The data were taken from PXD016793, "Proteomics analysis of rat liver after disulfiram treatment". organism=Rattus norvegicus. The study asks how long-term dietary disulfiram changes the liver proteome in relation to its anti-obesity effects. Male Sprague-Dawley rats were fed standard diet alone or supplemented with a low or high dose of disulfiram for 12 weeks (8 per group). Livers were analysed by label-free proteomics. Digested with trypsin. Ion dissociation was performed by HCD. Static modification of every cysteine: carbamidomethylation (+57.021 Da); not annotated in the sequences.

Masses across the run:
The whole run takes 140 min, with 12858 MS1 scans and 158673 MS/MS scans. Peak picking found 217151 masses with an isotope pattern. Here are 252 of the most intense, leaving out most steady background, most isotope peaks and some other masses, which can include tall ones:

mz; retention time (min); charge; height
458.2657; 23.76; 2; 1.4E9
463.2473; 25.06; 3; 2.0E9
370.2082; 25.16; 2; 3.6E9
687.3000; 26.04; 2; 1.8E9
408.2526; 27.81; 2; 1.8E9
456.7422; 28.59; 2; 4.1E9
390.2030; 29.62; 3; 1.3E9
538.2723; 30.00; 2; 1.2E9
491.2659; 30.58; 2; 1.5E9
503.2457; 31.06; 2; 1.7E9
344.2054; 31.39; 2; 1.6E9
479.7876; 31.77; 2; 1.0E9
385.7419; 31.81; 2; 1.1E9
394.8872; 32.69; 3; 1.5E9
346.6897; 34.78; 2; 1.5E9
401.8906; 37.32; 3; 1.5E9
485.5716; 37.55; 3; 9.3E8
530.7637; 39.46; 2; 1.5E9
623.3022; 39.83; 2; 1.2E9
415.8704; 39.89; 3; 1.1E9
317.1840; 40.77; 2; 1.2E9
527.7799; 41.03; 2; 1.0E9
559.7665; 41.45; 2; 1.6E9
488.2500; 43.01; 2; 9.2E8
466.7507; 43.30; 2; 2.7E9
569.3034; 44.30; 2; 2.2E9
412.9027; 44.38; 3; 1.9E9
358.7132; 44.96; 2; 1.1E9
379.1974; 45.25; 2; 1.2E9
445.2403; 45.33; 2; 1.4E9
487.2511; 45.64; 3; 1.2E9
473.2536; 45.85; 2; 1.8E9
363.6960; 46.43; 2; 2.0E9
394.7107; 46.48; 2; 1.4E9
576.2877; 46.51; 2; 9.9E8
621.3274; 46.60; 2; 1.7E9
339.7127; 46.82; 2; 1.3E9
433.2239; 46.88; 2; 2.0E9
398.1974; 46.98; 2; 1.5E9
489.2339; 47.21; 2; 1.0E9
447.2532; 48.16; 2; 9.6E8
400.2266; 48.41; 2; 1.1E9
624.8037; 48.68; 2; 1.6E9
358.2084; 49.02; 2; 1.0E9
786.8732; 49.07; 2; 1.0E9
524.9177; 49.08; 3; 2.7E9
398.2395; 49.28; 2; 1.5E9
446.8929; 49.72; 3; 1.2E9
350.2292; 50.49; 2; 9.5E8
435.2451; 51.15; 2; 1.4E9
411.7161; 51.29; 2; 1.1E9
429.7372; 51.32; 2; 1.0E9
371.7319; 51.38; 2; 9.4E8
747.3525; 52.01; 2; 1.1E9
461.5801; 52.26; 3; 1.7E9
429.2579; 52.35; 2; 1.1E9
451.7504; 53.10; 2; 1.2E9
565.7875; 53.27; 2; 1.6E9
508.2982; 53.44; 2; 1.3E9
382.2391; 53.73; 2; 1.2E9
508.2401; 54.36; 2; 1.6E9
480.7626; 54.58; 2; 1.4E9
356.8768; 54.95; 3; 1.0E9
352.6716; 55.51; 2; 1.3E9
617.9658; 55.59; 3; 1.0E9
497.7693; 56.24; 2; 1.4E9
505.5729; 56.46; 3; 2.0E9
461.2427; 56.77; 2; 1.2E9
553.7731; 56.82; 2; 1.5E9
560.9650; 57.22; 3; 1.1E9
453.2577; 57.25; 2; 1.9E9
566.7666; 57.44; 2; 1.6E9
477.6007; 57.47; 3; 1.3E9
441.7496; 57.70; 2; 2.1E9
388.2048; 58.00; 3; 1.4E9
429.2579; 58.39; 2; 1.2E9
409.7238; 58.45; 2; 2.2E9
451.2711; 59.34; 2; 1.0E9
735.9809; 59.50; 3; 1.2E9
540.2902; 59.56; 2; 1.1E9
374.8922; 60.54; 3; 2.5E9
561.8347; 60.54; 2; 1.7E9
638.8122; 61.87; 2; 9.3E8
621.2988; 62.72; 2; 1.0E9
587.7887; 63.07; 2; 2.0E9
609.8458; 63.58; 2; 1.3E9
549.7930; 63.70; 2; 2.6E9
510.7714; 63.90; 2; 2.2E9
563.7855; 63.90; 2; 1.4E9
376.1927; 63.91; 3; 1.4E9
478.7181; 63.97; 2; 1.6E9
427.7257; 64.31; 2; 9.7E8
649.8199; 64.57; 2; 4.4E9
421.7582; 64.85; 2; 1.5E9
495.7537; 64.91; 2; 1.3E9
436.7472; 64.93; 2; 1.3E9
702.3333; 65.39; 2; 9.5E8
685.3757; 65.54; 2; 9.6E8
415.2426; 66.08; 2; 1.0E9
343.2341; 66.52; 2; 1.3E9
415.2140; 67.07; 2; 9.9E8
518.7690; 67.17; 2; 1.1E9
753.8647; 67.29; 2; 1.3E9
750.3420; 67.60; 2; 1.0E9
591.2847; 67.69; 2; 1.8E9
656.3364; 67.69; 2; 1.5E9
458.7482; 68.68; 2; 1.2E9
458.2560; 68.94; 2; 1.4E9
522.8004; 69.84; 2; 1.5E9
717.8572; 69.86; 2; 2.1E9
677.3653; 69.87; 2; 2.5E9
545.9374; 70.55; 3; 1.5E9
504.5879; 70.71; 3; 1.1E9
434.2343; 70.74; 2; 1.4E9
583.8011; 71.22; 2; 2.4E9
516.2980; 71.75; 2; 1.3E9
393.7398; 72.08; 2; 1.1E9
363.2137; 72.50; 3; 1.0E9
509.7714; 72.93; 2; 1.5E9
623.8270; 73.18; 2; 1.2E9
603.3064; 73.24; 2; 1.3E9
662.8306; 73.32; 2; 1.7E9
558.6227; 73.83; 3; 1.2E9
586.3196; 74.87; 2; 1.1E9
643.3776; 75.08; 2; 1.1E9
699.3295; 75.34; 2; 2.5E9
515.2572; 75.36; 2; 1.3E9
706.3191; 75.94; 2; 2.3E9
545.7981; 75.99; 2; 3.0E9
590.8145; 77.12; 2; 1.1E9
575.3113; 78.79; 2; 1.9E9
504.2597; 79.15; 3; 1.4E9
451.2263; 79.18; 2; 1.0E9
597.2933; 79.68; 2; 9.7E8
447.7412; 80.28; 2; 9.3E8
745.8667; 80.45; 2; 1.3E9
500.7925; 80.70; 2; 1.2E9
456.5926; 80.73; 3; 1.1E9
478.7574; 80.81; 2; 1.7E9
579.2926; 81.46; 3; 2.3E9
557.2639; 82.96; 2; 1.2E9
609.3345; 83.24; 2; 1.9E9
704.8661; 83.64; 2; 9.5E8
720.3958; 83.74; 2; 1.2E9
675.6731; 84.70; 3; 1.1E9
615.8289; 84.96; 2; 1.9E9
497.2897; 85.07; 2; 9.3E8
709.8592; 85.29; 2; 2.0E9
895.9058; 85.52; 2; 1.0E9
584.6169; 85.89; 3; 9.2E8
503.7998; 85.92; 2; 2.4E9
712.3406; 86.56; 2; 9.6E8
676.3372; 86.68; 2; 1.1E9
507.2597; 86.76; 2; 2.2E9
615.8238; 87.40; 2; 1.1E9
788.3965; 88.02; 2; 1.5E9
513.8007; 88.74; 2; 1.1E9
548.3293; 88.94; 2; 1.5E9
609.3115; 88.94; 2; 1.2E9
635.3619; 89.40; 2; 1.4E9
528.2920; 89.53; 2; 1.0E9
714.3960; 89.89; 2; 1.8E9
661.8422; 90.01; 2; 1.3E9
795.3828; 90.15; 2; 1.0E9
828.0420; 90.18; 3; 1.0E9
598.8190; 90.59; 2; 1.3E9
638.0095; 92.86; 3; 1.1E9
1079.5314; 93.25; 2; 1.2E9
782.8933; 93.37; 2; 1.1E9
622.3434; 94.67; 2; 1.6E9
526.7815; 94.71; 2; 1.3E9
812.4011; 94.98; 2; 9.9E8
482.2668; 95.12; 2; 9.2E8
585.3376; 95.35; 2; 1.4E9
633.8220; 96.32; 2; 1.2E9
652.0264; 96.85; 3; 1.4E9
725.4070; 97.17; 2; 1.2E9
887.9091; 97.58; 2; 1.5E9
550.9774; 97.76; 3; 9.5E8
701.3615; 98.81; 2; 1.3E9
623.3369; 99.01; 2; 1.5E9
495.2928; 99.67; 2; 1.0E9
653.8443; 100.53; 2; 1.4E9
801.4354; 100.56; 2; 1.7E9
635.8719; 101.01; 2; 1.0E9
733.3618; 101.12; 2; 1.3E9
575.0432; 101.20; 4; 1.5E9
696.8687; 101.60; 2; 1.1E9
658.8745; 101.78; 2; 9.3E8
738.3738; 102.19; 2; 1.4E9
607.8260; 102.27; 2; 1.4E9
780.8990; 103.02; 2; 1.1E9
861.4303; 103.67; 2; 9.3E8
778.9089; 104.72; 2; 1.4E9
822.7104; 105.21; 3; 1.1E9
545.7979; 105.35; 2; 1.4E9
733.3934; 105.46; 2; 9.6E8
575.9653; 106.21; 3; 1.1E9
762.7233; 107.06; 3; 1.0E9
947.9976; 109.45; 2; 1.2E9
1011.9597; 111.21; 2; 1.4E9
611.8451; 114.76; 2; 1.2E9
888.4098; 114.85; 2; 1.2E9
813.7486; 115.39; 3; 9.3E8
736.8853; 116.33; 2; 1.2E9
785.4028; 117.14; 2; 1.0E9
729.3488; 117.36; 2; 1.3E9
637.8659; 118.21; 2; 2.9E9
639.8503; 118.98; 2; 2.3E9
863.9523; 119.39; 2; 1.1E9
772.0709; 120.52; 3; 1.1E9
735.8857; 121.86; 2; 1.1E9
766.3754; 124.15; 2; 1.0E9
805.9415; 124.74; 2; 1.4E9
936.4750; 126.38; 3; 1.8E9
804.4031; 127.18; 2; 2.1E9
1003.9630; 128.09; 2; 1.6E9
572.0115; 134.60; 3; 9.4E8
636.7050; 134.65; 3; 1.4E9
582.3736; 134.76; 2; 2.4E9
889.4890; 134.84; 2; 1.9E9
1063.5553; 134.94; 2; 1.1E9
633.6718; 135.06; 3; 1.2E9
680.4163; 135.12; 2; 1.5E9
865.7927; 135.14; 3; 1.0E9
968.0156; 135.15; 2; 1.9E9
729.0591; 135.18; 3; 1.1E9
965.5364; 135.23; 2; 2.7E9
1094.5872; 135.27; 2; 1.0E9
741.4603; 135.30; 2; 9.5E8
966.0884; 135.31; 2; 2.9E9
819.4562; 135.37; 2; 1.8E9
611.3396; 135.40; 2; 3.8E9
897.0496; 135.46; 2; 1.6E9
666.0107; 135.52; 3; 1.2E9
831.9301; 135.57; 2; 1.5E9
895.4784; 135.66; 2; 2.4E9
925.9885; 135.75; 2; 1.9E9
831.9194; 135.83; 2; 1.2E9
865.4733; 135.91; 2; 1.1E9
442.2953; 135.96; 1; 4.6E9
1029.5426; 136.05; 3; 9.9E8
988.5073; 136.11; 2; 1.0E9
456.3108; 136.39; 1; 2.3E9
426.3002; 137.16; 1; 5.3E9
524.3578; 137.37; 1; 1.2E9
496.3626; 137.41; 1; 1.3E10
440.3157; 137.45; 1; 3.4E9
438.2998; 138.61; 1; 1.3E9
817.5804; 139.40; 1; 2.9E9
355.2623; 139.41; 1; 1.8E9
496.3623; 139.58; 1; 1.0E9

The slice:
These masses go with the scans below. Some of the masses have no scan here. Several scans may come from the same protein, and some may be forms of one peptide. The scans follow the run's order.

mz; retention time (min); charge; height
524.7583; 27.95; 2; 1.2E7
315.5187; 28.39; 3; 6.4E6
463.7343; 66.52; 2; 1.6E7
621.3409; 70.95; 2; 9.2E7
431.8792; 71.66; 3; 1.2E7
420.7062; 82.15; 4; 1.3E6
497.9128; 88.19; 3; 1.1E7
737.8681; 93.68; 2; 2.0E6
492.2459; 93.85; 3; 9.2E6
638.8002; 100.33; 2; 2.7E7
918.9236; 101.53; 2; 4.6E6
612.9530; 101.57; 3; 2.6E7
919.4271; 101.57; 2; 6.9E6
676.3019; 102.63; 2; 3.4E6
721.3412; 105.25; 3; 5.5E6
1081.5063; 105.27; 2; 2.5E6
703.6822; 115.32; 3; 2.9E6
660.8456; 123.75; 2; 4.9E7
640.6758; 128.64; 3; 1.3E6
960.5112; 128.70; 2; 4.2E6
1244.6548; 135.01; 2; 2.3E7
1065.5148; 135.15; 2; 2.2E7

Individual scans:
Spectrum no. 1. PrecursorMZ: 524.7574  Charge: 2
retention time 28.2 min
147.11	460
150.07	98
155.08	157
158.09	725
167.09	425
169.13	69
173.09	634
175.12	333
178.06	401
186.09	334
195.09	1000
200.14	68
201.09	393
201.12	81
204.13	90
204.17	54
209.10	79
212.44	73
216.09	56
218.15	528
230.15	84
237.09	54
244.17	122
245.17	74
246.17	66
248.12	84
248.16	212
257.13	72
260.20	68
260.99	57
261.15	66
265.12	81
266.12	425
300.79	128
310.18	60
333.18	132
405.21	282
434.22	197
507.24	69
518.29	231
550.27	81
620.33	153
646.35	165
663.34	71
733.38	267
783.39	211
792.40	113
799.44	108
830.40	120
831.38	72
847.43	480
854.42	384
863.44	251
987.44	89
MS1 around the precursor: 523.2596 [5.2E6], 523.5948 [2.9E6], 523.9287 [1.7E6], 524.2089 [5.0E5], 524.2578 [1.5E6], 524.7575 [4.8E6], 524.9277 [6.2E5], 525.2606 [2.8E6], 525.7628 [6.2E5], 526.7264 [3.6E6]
Peak assignments: 147.11 [y(1)], 218.15 [y(2)], 333.18 [y(3)], 434.22 [y(4)], 620.33 [y(6)], 783.39 [y(7)], 854.42 [y(8)], 195.09 [b(2)], 266.12 [b(3)], 831.38 [b(8)], 200.14 [y(2)-H2O], 201.12 [y(2)-NH3], 248.12 [b(3)-H2O], 167.09 [a(2)]
Leading candidate: GHAYSVTDAK (99%)
From: Calpain-1 catalytic subunit (Capn1, P97571)

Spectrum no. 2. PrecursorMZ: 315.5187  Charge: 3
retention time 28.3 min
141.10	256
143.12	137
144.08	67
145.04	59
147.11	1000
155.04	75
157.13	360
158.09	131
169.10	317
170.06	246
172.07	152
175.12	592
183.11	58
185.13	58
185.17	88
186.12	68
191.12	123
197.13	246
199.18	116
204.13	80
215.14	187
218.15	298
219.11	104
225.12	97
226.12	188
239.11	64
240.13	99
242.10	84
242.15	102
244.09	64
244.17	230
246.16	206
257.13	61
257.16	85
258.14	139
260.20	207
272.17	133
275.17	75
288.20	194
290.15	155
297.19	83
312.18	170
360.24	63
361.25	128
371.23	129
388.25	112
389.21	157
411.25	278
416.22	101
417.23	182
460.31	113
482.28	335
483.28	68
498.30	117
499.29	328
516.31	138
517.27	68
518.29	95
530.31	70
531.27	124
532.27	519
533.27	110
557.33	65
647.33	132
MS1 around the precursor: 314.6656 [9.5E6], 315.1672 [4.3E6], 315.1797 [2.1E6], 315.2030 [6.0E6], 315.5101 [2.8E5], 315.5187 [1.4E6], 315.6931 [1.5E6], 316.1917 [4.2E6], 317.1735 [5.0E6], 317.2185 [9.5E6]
Peak assignments: nothing assigned
Leading candidate: unassigned

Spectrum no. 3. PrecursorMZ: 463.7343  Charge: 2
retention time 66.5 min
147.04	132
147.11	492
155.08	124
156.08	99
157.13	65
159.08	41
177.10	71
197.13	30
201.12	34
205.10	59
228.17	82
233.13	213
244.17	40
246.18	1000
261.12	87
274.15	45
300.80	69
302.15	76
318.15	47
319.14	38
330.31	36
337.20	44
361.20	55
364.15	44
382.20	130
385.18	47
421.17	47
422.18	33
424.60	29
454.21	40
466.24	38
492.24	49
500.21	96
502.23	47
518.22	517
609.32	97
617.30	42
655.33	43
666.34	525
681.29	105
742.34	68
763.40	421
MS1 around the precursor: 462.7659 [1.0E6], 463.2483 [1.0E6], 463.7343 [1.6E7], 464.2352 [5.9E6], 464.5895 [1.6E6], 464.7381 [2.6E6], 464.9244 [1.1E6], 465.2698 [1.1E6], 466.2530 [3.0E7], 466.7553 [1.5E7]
Peak assignments: 147.11 [y(1)], 246.18 [y(2)], 361.20 [y(3)], 609.32 [y(5)], 666.34 [y(6)], 763.40 [y(7)], 382.20 [y(7)++], 261.12 [b(2)], 318.15 [b(3)], 681.29 [b(6)], 228.17 [y(2)-H2O], 233.13 [a(2)], 155.08 [int. PG], 177.10 [int. GF-CO], 205.10 [int. GF], 302.15 [int. PGF], 364.15 [int. FTD], 421.17 [int. GFTD], 518.22 [int. PGFTD], 617.30 [int. PGFTDV]
Leading candidate: YPGFTDVK (99%)
From: Arylacetamide deacetylase (Aadac, Q9QZH8)

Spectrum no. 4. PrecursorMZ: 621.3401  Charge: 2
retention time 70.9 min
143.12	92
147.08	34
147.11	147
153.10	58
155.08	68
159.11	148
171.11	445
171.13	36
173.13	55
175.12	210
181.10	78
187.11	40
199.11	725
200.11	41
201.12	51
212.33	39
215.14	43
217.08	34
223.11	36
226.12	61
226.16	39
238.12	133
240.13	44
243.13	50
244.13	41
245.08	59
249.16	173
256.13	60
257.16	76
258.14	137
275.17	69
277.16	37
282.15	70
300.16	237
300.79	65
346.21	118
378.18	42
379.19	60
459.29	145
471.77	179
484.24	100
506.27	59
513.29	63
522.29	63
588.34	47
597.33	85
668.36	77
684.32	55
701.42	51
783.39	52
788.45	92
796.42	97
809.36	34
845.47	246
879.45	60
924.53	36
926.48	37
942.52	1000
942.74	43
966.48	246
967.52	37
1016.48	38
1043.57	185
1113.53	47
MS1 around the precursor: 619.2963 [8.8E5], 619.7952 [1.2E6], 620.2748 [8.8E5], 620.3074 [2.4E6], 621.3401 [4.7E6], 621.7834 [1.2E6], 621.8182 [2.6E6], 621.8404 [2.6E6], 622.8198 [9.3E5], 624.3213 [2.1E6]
Peak assignments: 147.11 [y(1)], 275.17 [y(2)], 346.21 [y(3)], 459.29 [y(4)], 588.34 [y(5)], 701.42 [y(6)], 788.45 [y(7)], 845.47 [y(8)], 942.52 [y(9)], 471.77 [y(9)++], 1043.57 [y(10)], 522.29 [y(10)++], 199.11 [b(2)], 300.16 [b(3)], 783.39 [b(8)], 967.52 [b(10)], 257.16 [y(2)-H2O], 258.14 [y(2)-NH3], 513.29 [y(10)-H2O++], 181.10 [b(2)-H2O], 282.15 [b(3)-H2O], 171.11 [a(2)], 155.08 [int. PG], 173.13 [int. SL-CO], 201.12 [int. SL], 215.14 [int. LE-CO], 238.12 [int. TPG-H2O], 243.13 [int. LE], 256.13 [int. TPG], 484.24 [int. PGSLE], 597.33 [int. PGSLEL]
Leading candidate: TPTPGSLELAQK (99%)
From: Arylacetamide deacetylase (Aadac, Q9QZH8)

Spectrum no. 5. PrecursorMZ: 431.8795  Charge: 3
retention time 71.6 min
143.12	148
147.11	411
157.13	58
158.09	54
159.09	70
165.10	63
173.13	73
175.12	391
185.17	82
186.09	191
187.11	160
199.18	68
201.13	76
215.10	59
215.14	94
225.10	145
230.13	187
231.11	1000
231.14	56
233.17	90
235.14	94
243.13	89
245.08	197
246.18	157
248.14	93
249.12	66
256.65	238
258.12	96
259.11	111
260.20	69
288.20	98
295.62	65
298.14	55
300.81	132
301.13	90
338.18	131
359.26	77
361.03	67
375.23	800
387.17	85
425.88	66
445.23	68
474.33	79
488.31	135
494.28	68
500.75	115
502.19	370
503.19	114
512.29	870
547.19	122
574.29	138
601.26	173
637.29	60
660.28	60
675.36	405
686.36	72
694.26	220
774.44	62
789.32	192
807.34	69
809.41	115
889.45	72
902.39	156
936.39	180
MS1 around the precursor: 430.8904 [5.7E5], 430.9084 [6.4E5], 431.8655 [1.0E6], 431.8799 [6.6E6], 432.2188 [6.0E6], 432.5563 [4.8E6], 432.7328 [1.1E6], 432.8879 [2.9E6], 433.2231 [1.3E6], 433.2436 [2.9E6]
Peak assignments: 175.12 [y(1)], 288.20 [y(2)], 375.23 [y(3)], 512.29 [y(4)], 256.65 [y(4)++], 675.36 [y(5)], 338.18 [y(5)++], 889.45 [y(7)], 445.23 [y(7)++], 158.09 [y(1)-NH3], 494.28 [y(4)-H2O], 500.75 [y(8)-H2O++], 258.12 [b(2)-H2O], 259.11 [b(2)-NH3], 387.17 [b(3)-H2O], 502.19 [b(4)-H2O], 601.26 [b(5)-H2O], 248.14 [a(2)], 425.88 [precursor-H2O+++], 173.13 [int. SL-CO], 187.11 [int. DV-CO], 201.13 [int. SL], 215.10 [int. DV], 225.10 [int. HS], 245.08 [int. ED], 301.13 [int. YH]
Leading candidate: QFEDVYHSLR (99%)
From: Arylacetamide deacetylase (Aadac, Q9QZH8)

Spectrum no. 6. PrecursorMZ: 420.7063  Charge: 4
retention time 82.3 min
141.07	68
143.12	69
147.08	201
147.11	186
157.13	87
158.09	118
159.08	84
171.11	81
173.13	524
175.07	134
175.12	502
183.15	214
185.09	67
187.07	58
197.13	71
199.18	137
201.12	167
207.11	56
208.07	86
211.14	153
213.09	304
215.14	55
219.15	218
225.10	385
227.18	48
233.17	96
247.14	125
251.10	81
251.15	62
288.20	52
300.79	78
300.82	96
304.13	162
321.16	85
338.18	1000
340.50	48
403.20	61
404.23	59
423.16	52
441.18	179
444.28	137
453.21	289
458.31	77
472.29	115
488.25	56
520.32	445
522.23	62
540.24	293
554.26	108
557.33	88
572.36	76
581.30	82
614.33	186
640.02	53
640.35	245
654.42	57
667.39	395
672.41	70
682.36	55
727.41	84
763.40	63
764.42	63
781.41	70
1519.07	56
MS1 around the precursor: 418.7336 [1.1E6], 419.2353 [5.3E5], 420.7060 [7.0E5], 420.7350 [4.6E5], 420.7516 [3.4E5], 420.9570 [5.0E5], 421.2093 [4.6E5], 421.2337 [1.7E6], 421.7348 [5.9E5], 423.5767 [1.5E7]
Peak assignments: 175.12 [y(1)], 338.18 [y(2)], 453.21 [y(3)], 540.24 [y(4)], 225.10 [b(2)], 441.18 [b(4)], 554.26 [b(5)], 682.36 [b(6)], 781.41 [b(7)], 158.09 [y(1)-NH3], 321.16 [y(2)-NH3], 522.23 [y(4)-H2O], 423.16 [b(4)-H2O], 763.40 [b(7)-H2O], 488.25 [b(9)-H2O++]
Leading candidate: SHTDIKVPDFSDYR (99%)
From: Cytochrome b-c1 complex subunit Rieske, mitochondrial (Uqcrfs1, P20788)

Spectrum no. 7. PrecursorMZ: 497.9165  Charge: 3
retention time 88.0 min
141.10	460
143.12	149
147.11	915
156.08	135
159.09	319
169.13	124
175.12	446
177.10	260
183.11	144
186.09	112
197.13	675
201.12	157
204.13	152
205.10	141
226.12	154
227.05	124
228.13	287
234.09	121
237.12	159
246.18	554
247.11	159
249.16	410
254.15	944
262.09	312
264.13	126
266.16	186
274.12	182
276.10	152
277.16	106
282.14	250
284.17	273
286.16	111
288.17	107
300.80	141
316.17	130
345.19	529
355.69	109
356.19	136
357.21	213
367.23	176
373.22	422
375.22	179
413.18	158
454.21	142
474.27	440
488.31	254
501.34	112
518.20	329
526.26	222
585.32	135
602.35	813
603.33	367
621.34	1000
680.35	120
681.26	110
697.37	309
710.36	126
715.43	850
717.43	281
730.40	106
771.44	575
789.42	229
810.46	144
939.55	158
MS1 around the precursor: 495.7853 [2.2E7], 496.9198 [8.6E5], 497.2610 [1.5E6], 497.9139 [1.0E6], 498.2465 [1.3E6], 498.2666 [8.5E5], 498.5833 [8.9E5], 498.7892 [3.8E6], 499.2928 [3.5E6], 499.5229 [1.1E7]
Peak assignments: 147.11 [y(1)], 284.17 [y(2)], 697.37 [y(5)], 810.46 [y(6)], 276.10 [b(2)], 518.20 [b(4)], 266.16 [y(2)-H2O], 680.35 [y(5)-NH3], 454.21 [b(4)-CH4SO], 159.09 [immonium W]
Leading candidate: M(ox)QNQYLNWLHK as its M+1 isotope (70%)
From: Arylacetamide deacetylase (Aadac, Q9QZH8), if the peptide is right

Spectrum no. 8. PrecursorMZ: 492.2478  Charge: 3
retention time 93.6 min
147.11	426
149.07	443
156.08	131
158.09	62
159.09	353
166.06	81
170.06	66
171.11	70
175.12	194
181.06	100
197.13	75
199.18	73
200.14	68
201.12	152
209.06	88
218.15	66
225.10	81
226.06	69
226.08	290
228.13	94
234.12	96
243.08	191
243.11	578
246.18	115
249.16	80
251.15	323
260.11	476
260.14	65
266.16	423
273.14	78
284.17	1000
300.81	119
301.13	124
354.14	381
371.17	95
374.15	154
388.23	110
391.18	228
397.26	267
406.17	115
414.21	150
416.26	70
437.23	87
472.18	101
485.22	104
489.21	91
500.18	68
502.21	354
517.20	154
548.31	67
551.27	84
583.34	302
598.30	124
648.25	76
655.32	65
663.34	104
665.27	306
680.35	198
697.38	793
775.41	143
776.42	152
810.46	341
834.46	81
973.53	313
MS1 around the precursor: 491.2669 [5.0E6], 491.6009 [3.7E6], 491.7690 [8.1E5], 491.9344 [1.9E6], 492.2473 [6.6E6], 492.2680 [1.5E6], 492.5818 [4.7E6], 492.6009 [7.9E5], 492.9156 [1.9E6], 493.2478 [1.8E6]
Peak assignments: 147.11 [y(1)], 284.17 [y(2)], 397.26 [y(3)], 583.34 [y(4)], 697.38 [y(5)], 810.46 [y(6)], 973.53 [y(7)], 260.11 [b(2)], 374.15 [b(3)], 502.21 [b(4)], 665.27 [b(5)], 266.16 [y(2)-H2O], 680.35 [y(5)-NH3], 243.08 [b(2)-NH3], 648.25 [b(5)-NH3], 200.14 [int. LN-CO], 228.13 [int. LN], 243.11 [int. QN], 251.15 [int. LH], 273.14 [int. NW-CO], 301.13 [int. NW], 371.17 [int. QNQ], 406.17 [int. NQY], 414.21 [int. LNW], 551.27 [int. NWLH], 159.09 [immonium W]
Leading candidate: MQNQYLNWLHK (99%)
From: Arylacetamide deacetylase (Aadac, Q9QZH8)

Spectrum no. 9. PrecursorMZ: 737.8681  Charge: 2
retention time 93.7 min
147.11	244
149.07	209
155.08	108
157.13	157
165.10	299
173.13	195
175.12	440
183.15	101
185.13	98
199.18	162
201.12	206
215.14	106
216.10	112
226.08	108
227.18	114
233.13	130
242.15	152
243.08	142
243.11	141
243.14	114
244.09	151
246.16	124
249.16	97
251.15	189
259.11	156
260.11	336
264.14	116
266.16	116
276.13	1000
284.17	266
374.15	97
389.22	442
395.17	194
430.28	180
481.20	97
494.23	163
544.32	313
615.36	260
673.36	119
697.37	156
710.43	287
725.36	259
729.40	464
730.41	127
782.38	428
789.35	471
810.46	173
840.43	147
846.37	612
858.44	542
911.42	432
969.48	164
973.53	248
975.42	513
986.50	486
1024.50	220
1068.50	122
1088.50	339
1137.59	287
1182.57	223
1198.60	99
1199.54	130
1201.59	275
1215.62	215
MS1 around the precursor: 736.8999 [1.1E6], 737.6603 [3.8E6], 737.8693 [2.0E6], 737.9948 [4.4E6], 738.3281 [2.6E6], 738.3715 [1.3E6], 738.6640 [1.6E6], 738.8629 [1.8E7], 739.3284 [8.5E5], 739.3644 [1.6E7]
The same neutral mass as scan 8, in a different charge state and at about the same time. Shared peaks include that scan's b(2), b(3), y(1), y(2), y(5), y(6) and y(7).
Peak assignments: 147.11 [y(1)], 284.17 [y(2)], 697.37 [y(5)], 810.46 [y(6)], 973.53 [y(7)], 1215.62 [y(9)], 260.11 [b(2)], 374.15 [b(3)], 266.16 [y(2)-H2O], 1198.60 [y(9)-NH3], 243.08 [b(2)-NH3]
Leading candidate: MQNQYLNWLHK (90%)
From: Arylacetamide deacetylase (Aadac, Q9QZH8)

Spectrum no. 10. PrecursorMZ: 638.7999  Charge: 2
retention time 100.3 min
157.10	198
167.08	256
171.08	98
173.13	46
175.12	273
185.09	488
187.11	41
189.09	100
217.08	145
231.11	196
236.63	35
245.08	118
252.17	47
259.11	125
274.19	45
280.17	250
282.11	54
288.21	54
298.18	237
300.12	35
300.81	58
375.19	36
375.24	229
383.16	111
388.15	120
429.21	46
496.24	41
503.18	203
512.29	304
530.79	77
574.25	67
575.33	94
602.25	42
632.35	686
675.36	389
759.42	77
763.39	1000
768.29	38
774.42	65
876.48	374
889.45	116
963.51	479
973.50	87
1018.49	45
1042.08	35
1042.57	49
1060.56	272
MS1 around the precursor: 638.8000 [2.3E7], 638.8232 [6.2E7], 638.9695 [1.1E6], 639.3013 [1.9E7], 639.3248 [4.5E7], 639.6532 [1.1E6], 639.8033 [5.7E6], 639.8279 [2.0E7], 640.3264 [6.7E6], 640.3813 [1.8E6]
Relative to scan 5, the neutral mass is about 17.03 Da lighter. The peaks in common include that scan's y(1), y(2), y(3), y(4), y(5) and y(7).
Peak assignments: 175.12 [y(1)], 288.21 [y(2)], 375.24 [y(3)], 512.29 [y(4)], 675.36 [y(5)], 774.42 [y(6)], 889.45 [y(7)], 1018.49 [y(8)], 259.11 [b(2)], 388.15 [b(3)], 503.18 [b(4)], 602.25 [b(5)], 231.11 [a(2)], 574.25 [a(5)]
Leading candidate: (pyro)-QFEDVYHSLR (99%)
From: Arylacetamide deacetylase (Aadac, Q9QZH8)
Further peaks fit a co-eluting peptide: TDPSIMGGMIVR, charge 2, m/z 638.82; its peaks: 217.08 [b(2)], 274.19 [y(2)], 575.33 [y(5)], 632.35 [y(6)], 763.39 [y(7)], 876.48 [y(8)], 963.51 [y(9)], 1060.56 [y(10)]

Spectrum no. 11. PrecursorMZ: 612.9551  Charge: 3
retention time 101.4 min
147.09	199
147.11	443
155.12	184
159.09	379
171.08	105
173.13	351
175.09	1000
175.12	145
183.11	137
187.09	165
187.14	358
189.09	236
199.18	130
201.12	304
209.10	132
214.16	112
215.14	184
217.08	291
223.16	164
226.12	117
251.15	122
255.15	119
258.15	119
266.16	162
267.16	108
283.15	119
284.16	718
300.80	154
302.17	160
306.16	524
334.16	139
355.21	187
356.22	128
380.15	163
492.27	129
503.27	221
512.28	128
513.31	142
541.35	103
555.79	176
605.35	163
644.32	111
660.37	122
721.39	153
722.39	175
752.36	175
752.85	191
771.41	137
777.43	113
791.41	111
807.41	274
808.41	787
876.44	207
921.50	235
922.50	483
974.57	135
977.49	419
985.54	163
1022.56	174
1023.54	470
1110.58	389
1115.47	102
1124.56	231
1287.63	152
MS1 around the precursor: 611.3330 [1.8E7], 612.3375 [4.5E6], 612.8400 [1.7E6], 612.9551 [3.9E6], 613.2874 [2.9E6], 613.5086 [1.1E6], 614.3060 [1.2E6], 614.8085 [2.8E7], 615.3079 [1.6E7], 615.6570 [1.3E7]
Peak assignments: 147.11 [y(1)], 660.37 [y(5)], 876.44 [y(7)], 977.49 [y(8)], 1124.56 [y(9)], 1287.63 [y(10)], 644.32 [y(10)++], 752.36 [y(12)++], 334.16 [b(2)], 258.15 [y(2)-H2O], 306.16 [a(2)], 380.15 [int. SEY], 159.09 [immonium W]
Leading candidate: FWSEYFTTDRDLEK (99%)
From: Arylacetamide deacetylase (Aadac, Q9QZH8)

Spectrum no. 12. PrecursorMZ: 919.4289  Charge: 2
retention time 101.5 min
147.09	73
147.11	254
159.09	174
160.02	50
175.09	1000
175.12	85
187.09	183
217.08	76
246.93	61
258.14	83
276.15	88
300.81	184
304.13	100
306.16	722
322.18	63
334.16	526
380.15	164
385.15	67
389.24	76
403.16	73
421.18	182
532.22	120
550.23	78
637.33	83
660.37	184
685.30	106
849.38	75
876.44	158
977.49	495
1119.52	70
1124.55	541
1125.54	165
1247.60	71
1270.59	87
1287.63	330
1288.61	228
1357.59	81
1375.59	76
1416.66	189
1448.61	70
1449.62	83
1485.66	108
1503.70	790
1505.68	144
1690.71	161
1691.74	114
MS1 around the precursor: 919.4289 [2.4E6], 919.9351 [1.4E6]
Peak assignments: 147.11 [y(1)], 276.15 [y(2)], 389.24 [y(3)], 660.37 [y(5)], 876.44 [y(7)], 977.49 [y(8)], 1124.55 [y(9)], 1287.63 [y(10)], 1416.66 [y(11)], 1503.70 [y(12)], 334.16 [b(2)], 421.18 [b(3)], 550.23 [b(4)], 1448.61 [b(11)], 1690.71 [b(13)], 258.14 [y(2)-H2O], 1270.59 [y(10)-NH3], 1485.66 [y(12)-H2O], 532.22 [b(4)-H2O], 306.16 [a(2)], 217.08 [int. SE], 380.15 [int. SEY], 159.09 [immonium W], 1449.62 [b(11) isotope]
Leading candidate: FWSEYFTTDRDLEK as its M+1 isotope (99%)
From: Arylacetamide deacetylase (Aadac, Q9QZH8)

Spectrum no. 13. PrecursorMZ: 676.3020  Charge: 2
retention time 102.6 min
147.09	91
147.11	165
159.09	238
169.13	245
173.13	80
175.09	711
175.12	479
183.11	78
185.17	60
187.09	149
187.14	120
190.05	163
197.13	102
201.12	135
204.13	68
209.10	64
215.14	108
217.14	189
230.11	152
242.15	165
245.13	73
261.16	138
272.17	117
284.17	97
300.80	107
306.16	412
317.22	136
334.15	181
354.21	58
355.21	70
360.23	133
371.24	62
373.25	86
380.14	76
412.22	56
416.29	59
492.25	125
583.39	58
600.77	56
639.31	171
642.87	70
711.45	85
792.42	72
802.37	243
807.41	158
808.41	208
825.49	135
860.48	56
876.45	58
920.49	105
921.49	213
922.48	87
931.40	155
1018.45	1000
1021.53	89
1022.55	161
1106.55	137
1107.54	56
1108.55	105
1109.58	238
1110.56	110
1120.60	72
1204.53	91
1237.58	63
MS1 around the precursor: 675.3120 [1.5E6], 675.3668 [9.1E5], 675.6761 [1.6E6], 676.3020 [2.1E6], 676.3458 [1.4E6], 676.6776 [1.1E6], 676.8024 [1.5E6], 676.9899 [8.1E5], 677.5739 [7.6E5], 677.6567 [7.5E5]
Compared with scan 11, the neutral mass is about 485.25 Da lighter. Shared peaks include that scan's b(2). Shifted by that mass: scan 11's y(5) to 175.12 (y(1) here), y(9) to 639.31 (y(5) here), y(10) to 802.37 (y(6) here).
Peak assignments: 175.12 [y(1)], 639.31 [y(5)], 802.37 [y(6)], 1018.45 [y(8)], 1204.53 [y(9)], 334.15 [b(2)], 306.16 [a(2)], 380.14 [int. SEY], 159.09 [immonium W]
Leading candidate: FWSEYFTTDR (99%)
From: Arylacetamide deacetylase (Aadac, Q9QZH8)

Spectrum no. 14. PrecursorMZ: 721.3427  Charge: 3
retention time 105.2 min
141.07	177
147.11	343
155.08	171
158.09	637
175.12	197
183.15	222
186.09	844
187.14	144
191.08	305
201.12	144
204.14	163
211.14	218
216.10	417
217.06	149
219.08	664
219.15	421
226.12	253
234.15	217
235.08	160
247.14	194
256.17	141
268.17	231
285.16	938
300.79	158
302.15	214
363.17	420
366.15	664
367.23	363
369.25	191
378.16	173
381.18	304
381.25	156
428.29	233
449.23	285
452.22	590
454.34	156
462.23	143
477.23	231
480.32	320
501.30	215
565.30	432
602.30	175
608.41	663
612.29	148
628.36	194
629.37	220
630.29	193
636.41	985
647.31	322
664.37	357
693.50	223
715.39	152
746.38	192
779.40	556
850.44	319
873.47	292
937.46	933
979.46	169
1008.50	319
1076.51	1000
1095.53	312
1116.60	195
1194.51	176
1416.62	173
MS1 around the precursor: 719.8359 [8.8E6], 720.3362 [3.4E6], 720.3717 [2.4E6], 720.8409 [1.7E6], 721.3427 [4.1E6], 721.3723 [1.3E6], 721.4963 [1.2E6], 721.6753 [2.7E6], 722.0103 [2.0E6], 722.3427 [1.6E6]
Peak assignments: 147.11 [y(1)], 234.15 [y(2)], 381.18 [y(3)], 452.22 [y(4)], 565.30 [y(5)], 664.37 [y(6)], 779.40 [y(7)], 850.44 [y(8)], 937.46 [y(9)], 1008.50 [y(10)], 1095.53 [y(11)], 1416.62 [y(14)], 186.09 [b(2)], 285.16 [b(3)], 647.31 [b(6)], 746.38 [b(7)], 363.17 [y(3)-H2O], 501.30 [y(5)-CH4SO], 715.39 [y(7)-CH4SO], 873.47 [y(9)-CH4SO], 630.29 [b(6)-NH3], 158.09 [a(2)], 191.08 [int. AM(ox)-CO], 216.10 [int. SQ], 217.06 [int. SM(ox)-H2O], 219.08 [int. AM(ox)], 219.15 [int. FV-CO], 235.08 [int. SM(ox)], 247.14 [int. FV], 462.23 [int. VSQF]
Leading candidate: NAVSQFVSSM(ox)SASADVLAM(ox)SK (99%)
From: Cytochrome b-c1 complex subunit Rieske, mitochondrial (Uqcrfs1, P20788)

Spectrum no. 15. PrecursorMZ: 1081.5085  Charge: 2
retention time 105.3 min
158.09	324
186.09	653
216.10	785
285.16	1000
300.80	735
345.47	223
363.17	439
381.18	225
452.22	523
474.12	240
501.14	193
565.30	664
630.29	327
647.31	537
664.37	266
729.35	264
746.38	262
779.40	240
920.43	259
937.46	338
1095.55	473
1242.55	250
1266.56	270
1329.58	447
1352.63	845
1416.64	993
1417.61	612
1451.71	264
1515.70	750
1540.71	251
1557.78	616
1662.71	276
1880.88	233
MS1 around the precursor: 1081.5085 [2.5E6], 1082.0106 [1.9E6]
The same neutral mass as scan 14, at another charge and at about the same time. Shared peaks include scan 14's y(3), y(4), y(5), y(6), y(7), y(9), y(11) and y(14).
Peak assignments: 381.18 [y(3)], 452.22 [y(4)], 565.30 [y(5)], 664.37 [y(6)], 779.40 [y(7)], 937.46 [y(9)], 1095.55 [y(11)], 1329.58 [y(13)], 1416.64 [y(14)], 1515.70 [y(15)], 186.09 [b(2)], 285.16 [b(3)], 647.31 [b(6)], 746.38 [b(7)], 920.43 [b(9)], 363.17 [y(3)-H2O], 1352.63 [y(14)-CH4SO], 1451.71 [y(15)-CH4SO], 630.29 [b(6)-NH3], 729.35 [b(7)-NH3], 158.09 [a(2)], 216.10 [int. SQ]
Leading candidate: NAVSQFVSSM(ox)SASADVLAM(ox)SK (99%)
From: Cytochrome b-c1 complex subunit Rieske, mitochondrial (Uqcrfs1, P20788)

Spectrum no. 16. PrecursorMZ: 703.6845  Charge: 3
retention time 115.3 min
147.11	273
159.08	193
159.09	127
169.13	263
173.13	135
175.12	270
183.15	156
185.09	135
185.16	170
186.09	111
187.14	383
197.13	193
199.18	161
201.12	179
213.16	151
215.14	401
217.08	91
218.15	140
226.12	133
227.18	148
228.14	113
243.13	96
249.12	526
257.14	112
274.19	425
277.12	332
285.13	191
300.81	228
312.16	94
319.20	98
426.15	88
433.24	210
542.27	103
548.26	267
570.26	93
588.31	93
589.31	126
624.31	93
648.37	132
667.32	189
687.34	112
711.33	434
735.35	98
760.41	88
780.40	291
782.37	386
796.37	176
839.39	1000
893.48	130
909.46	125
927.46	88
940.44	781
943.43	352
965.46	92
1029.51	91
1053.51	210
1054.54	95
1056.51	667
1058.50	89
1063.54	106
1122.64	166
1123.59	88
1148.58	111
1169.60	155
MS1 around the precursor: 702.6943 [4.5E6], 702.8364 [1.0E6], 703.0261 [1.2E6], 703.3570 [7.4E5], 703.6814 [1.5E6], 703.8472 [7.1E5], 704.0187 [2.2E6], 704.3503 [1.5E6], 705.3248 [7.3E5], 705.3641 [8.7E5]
Peak assignments: 147.11 [y(1)], 218.15 [y(2)], 319.20 [y(3)], 433.24 [y(4)], 548.26 [y(5)], 711.33 [y(6)], 782.37 [y(7)], 839.39 [y(8)], 940.44 [y(9)], 1053.51 [y(10)], 277.12 [b(2)], 624.31 [b(5)], 796.37 [b(7)], 943.43 [b(8)], 1056.51 [b(9)], 1169.60 [b(10)], 201.12 [y(2)-NH3], 1148.58 [y(11)-H2O], 249.12 [a(2)], 159.08 [int. TG], 187.14 [int. LT-CO], 197.13 [int. LT-H2O], 199.18 [int. LL-CO], 215.14 [int. LT], 227.18 [int. LL], 667.32 [int. PIHGDF]
Leading candidate: FEPIHGDFLLTGAYDNTAK (99%)
From: U4/U6 small nuclear ribonucleoprotein Prp4 (Prpf4, D4A7J8)

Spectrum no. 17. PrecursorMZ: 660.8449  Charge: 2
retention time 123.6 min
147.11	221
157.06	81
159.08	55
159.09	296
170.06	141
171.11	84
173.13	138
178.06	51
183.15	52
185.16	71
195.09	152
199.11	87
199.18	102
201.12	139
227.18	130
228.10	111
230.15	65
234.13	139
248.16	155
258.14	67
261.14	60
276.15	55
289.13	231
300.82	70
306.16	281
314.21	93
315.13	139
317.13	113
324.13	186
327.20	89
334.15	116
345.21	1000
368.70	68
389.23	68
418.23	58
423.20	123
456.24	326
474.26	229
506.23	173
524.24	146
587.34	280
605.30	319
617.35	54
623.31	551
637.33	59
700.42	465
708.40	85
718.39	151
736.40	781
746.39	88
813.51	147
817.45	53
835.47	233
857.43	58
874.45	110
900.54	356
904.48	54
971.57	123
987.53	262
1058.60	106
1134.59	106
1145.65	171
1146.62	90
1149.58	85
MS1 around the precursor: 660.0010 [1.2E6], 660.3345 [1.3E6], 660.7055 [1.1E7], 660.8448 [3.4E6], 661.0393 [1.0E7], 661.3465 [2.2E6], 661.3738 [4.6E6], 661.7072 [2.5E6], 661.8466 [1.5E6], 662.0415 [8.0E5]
Peak assignments: 147.11 [y(1)], 276.15 [y(2)], 389.23 [y(3)], 617.35 [y(5)], 746.39 [y(6)], 874.45 [y(7)], 987.53 [y(8)], 1134.59 [y(9)], 334.15 [b(2)], 258.14 [y(2)-H2O], 857.43 [y(7)-NH3], 306.16 [a(2)], 159.09 [immonium W]
Leading candidate: WFLQEDILEK (99%)
From: Arylacetamide deacetylase (Aadac, Q9QZH8)
Further peaks fit a co-eluting peptide: GHEVTVLVSSASILIEPTK, charge 3, m/z 660.71; its peaks: 195.09 [b(2)], 248.16 [y(2)], 324.13 [b(3)], 345.21 [y(3)], 423.20 [b(4)], 474.26 [y(4)], 524.24 [b(5)], 587.34 [y(5)], 623.31 [b(6)], 700.42 [y(6)], 736.40 [b(7)], 835.47 [b(8)], 900.54 [y(8)], 971.57 [y(9)], 1058.60 [y(10)]

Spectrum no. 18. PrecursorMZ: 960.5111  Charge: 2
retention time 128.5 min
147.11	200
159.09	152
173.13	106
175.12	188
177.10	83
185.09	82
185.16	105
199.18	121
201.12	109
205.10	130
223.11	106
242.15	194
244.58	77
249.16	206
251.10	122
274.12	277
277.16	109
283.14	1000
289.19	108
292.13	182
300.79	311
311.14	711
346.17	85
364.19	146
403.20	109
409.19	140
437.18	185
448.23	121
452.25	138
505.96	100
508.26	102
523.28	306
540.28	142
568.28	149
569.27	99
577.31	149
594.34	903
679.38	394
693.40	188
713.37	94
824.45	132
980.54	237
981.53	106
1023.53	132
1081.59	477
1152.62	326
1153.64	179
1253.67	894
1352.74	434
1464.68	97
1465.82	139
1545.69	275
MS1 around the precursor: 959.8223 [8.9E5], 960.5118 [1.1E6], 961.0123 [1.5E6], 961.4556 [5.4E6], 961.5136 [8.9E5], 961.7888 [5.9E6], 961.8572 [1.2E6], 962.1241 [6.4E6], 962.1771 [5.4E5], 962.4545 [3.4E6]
Peak assignments: 147.11 [y(1)], 289.19 [y(3)], 452.25 [y(4)], 523.28 [y(5)], 679.38 [y(7)], 980.54 [y(10)], 1081.59 [y(11)], 1152.62 [y(12)], 1253.67 [y(13)], 1352.74 [y(14)], 1465.82 [y(15)], 205.10 [b(2)], 292.13 [b(3)], 568.28 [b(5)], 201.12 [y(2)-NH3], 274.12 [b(3)-H2O], 437.18 [b(4)-H2O], 1023.53 [b(10)-H2O], 177.10 [a(2)], 540.28 [a(5)], 223.11 [int. SY-CO], 249.16 [int. YL-CO], 251.10 [int. SY], 277.16 [int. YL], 346.17 [int. SYL-H2O], 364.19 [int. SYL]
Leading candidate: GFSYLVTATTTVGVAYAAK (99%)
From: Cytochrome b-c1 complex subunit Rieske, mitochondrial (Uqcrfs1, P20788)

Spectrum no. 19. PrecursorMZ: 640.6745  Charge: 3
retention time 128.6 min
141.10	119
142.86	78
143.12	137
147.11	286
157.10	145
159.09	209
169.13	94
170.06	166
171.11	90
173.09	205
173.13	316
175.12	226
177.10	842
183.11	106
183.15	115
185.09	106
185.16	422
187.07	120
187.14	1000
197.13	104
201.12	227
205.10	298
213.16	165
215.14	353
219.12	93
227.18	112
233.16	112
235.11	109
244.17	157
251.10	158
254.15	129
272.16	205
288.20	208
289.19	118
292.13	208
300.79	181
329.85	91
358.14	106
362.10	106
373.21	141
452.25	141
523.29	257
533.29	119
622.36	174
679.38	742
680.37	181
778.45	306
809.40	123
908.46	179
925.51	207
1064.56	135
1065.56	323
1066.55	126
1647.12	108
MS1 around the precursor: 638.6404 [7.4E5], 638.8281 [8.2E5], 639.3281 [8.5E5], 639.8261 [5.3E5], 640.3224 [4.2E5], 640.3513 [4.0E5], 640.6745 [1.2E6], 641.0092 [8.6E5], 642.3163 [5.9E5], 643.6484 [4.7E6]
The same neutral mass as scan 18, at another charge and at about the same time. Recurring here: scan 18's b(2), b(3), y(1), y(3), y(4), y(5) and y(7).
Peak assignments: 147.11 [y(1)], 289.19 [y(3)], 452.25 [y(4)], 523.29 [y(5)], 622.36 [y(6)], 679.38 [y(7)], 778.45 [y(8)], 205.10 [b(2)], 292.13 [b(3)], 201.12 [y(2)-NH3], 272.16 [y(3)-NH3], 1064.56 [y(11)-NH3], 177.10 [a(2)], 373.21 [int. VTAT]
Leading candidate: GFSYLVTATTTVGVAYAAK (99%)
From: Cytochrome b-c1 complex subunit Rieske, mitochondrial (Uqcrfs1, P20788)

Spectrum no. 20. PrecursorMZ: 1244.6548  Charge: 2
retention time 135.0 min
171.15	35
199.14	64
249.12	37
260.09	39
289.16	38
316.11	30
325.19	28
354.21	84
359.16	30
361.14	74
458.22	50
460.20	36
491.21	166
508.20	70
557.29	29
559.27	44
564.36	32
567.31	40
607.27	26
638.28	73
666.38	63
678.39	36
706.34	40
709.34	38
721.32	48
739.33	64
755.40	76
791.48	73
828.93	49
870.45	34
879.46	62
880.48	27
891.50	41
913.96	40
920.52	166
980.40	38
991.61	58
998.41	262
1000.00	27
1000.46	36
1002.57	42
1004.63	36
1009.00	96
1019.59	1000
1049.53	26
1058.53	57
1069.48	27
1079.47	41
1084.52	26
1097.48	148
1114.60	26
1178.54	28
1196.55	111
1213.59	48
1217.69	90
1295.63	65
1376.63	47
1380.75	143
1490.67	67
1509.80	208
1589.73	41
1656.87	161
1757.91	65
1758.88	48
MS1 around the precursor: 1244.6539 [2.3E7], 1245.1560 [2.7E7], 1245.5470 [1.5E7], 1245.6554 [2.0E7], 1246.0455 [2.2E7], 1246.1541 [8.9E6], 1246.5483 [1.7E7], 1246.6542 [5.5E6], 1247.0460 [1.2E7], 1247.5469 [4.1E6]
Peak assignments: 354.21 [b(4)], 678.39 [b(7)], 791.48 [b(8)], 920.52 [b(9)], 1019.59 [b(10)], 1217.69 [b(12)], 1380.75 [b(13)], 1509.80 [b(14)], 755.40 [b(14)++], 1656.87 [b(15)], 828.93 [b(15)++], 1757.91 [b(16)], 879.46 [b(16)++], 1009.00 [b(19)++], 1058.53 [b(20)++], 1002.57 [b(10)-NH3], 870.45 [b(16)-H2O++], 913.96 [b(17)-H2O++], 1000.00 [b(19)-H2O++], 1049.53 [b(20)-H2O++], 171.15 [int. VV-CO], 199.14 [int. VV], 249.12 [int. FT], 260.09 [int. SGD], 325.19 [int. PLN], 359.16 [int. SGDV], 361.14 [int. TSGD], 491.21 [int. PTYE], 567.31 [int. PLNLE], 638.28 [int. PTYEF], 666.38 [int. PLNLEV], 739.33 [int. PTYEFT]
Leading candidate: KGPAPLNLEVPTYEFTSGDVVVVG (99%)
From: Cytochrome b-c1 complex subunit Rieske, mitochondrial (Uqcrfs1, P20788)

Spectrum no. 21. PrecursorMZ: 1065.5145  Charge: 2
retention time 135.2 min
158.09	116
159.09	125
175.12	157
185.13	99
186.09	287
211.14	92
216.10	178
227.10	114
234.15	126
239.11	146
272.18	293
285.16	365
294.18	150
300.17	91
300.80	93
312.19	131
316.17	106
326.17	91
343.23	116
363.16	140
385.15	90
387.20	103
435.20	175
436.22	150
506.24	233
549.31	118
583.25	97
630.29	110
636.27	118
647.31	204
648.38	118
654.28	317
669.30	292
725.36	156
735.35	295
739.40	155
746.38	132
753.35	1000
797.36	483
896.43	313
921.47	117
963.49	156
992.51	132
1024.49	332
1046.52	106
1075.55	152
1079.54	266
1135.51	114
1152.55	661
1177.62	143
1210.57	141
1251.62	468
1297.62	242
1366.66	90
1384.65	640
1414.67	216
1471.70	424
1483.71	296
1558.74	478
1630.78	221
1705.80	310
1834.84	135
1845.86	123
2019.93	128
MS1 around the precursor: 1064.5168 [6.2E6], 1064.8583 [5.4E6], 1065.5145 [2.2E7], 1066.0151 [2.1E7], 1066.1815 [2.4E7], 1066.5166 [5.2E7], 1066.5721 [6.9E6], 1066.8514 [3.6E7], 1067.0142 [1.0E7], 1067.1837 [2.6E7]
Compared with scan 15, the neutral mass is about 31.99 Da lighter. The peaks in common include scan 15's b(2), b(3), b(6) and b(7). Moved by the same mass: scan 15's y(13) to 1297.62, y(14) to 1384.65, y(15) to 1483.71.
Peak assignments: 234.15 [y(2)], 436.22 [y(4)], 549.31 [y(5)], 648.38 [y(6)], 921.47 [y(9)], 992.51 [y(10)], 1079.54 [y(11)], 1210.57 [y(12)], 1297.62 [y(13)], 1384.65 [y(14)], 1483.71 [y(15)], 1630.78 [y(16)], 1845.86 [y(18)], 186.09 [b(2)], 285.16 [b(3)], 647.31 [b(6)], 746.38 [b(7)], 1366.66 [y(14)-H2O], 630.29 [b(6)-NH3], 158.09 [a(2)], 316.17 [int. LAM], 363.16 [int. SQF]
Leading candidate: NAVSQFVSSMSASADVLAMSK (99%)
From: Cytochrome b-c1 complex subunit Rieske, mitochondrial (Uqcrfs1, P20788)
Further peaks fit a co-eluting peptide: THTQDAVPLTLGQEFSGYVQQVQYAMER, charge 3, m/z 1066.18; its peaks: 175.12 [y(1)], 239.11 [b(2)], 435.20 [y(3)], 506.24 [y(4)], 583.25 [b(5)], 654.28 [b(6)], 669.30 [y(5)], 753.35 [b(7)], 797.36 [y(6)], 896.43 [y(7)], 963.49 [b(9)], 1024.49 [y(8)], 1152.55 [y(9)], 1177.62 [b(11)], 1251.62 [y(10)], 1471.70 [y(12)], 1558.74 [y(13)], 1705.80 [y(14)], 1834.84 [y(15)], 2019.93 [y(17)]

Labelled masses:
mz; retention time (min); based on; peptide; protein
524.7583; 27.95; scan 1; GHAYSVTDAK; Capn1
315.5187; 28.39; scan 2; not assigned; -
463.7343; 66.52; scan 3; YPGFTDVK; Aadac
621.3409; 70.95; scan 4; TPTPGSLELAQK; Aadac
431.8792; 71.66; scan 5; QFEDVYHSLR; Aadac
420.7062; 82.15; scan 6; SHTDIKVPDFSDYR; Uqcrfs1
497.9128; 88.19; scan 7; M(ox)QNQYLNWLHK as its M+1 isotope (uncertain); Aadac, if the peptide is right
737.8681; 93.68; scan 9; MQNQYLNWLHK; Aadac
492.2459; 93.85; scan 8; MQNQYLNWLHK; Aadac
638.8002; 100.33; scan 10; (pyro)-QFEDVYHSLR; Aadac
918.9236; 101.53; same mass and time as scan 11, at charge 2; FWSEYFTTDRDLEK; Aadac
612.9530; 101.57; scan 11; FWSEYFTTDRDLEK; Aadac
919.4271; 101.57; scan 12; FWSEYFTTDRDLEK as its M+1 isotope; Aadac
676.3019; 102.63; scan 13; FWSEYFTTDR; Aadac
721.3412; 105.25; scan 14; NAVSQFVSSM(ox)SASADVLAM(ox)SK; Uqcrfs1
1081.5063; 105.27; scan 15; NAVSQFVSSM(ox)SASADVLAM(ox)SK; Uqcrfs1
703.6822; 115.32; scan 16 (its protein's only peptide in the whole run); FEPIHGDFLLTGAYDNTAK; Prpf4 (rests on one peptide)
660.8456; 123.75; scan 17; WFLQEDILEK; Aadac
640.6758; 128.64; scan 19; GFSYLVTATTTVGVAYAAK; Uqcrfs1
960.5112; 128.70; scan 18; GFSYLVTATTTVGVAYAAK; Uqcrfs1
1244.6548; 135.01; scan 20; KGPAPLNLEVPTYEFTSGDVVVVG; Uqcrfs1
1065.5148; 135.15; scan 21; NAVSQFVSSMSASADVLAMSK; Uqcrfs1

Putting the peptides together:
- Scans 3, 4, 5, 8, 9, 10, 11, 12, 13 and 17: 7 peptides of Arylacetamide deacetylase (Aadac, Q9QZH8). These scans cover residues 155-174, 248-261, 298-317 and 386-396 of its 398 residues. Scan 7 may belong here too.
- Scans 6, 14, 15, 18, 19, 20 and 21: 4 peptides of Cytochrome b-c1 complex subunit Rieske, mitochondrial (Uqcrfs1, P20788). These scans cover residues 79-92, 112-151 and 251-274 of its 274 residues.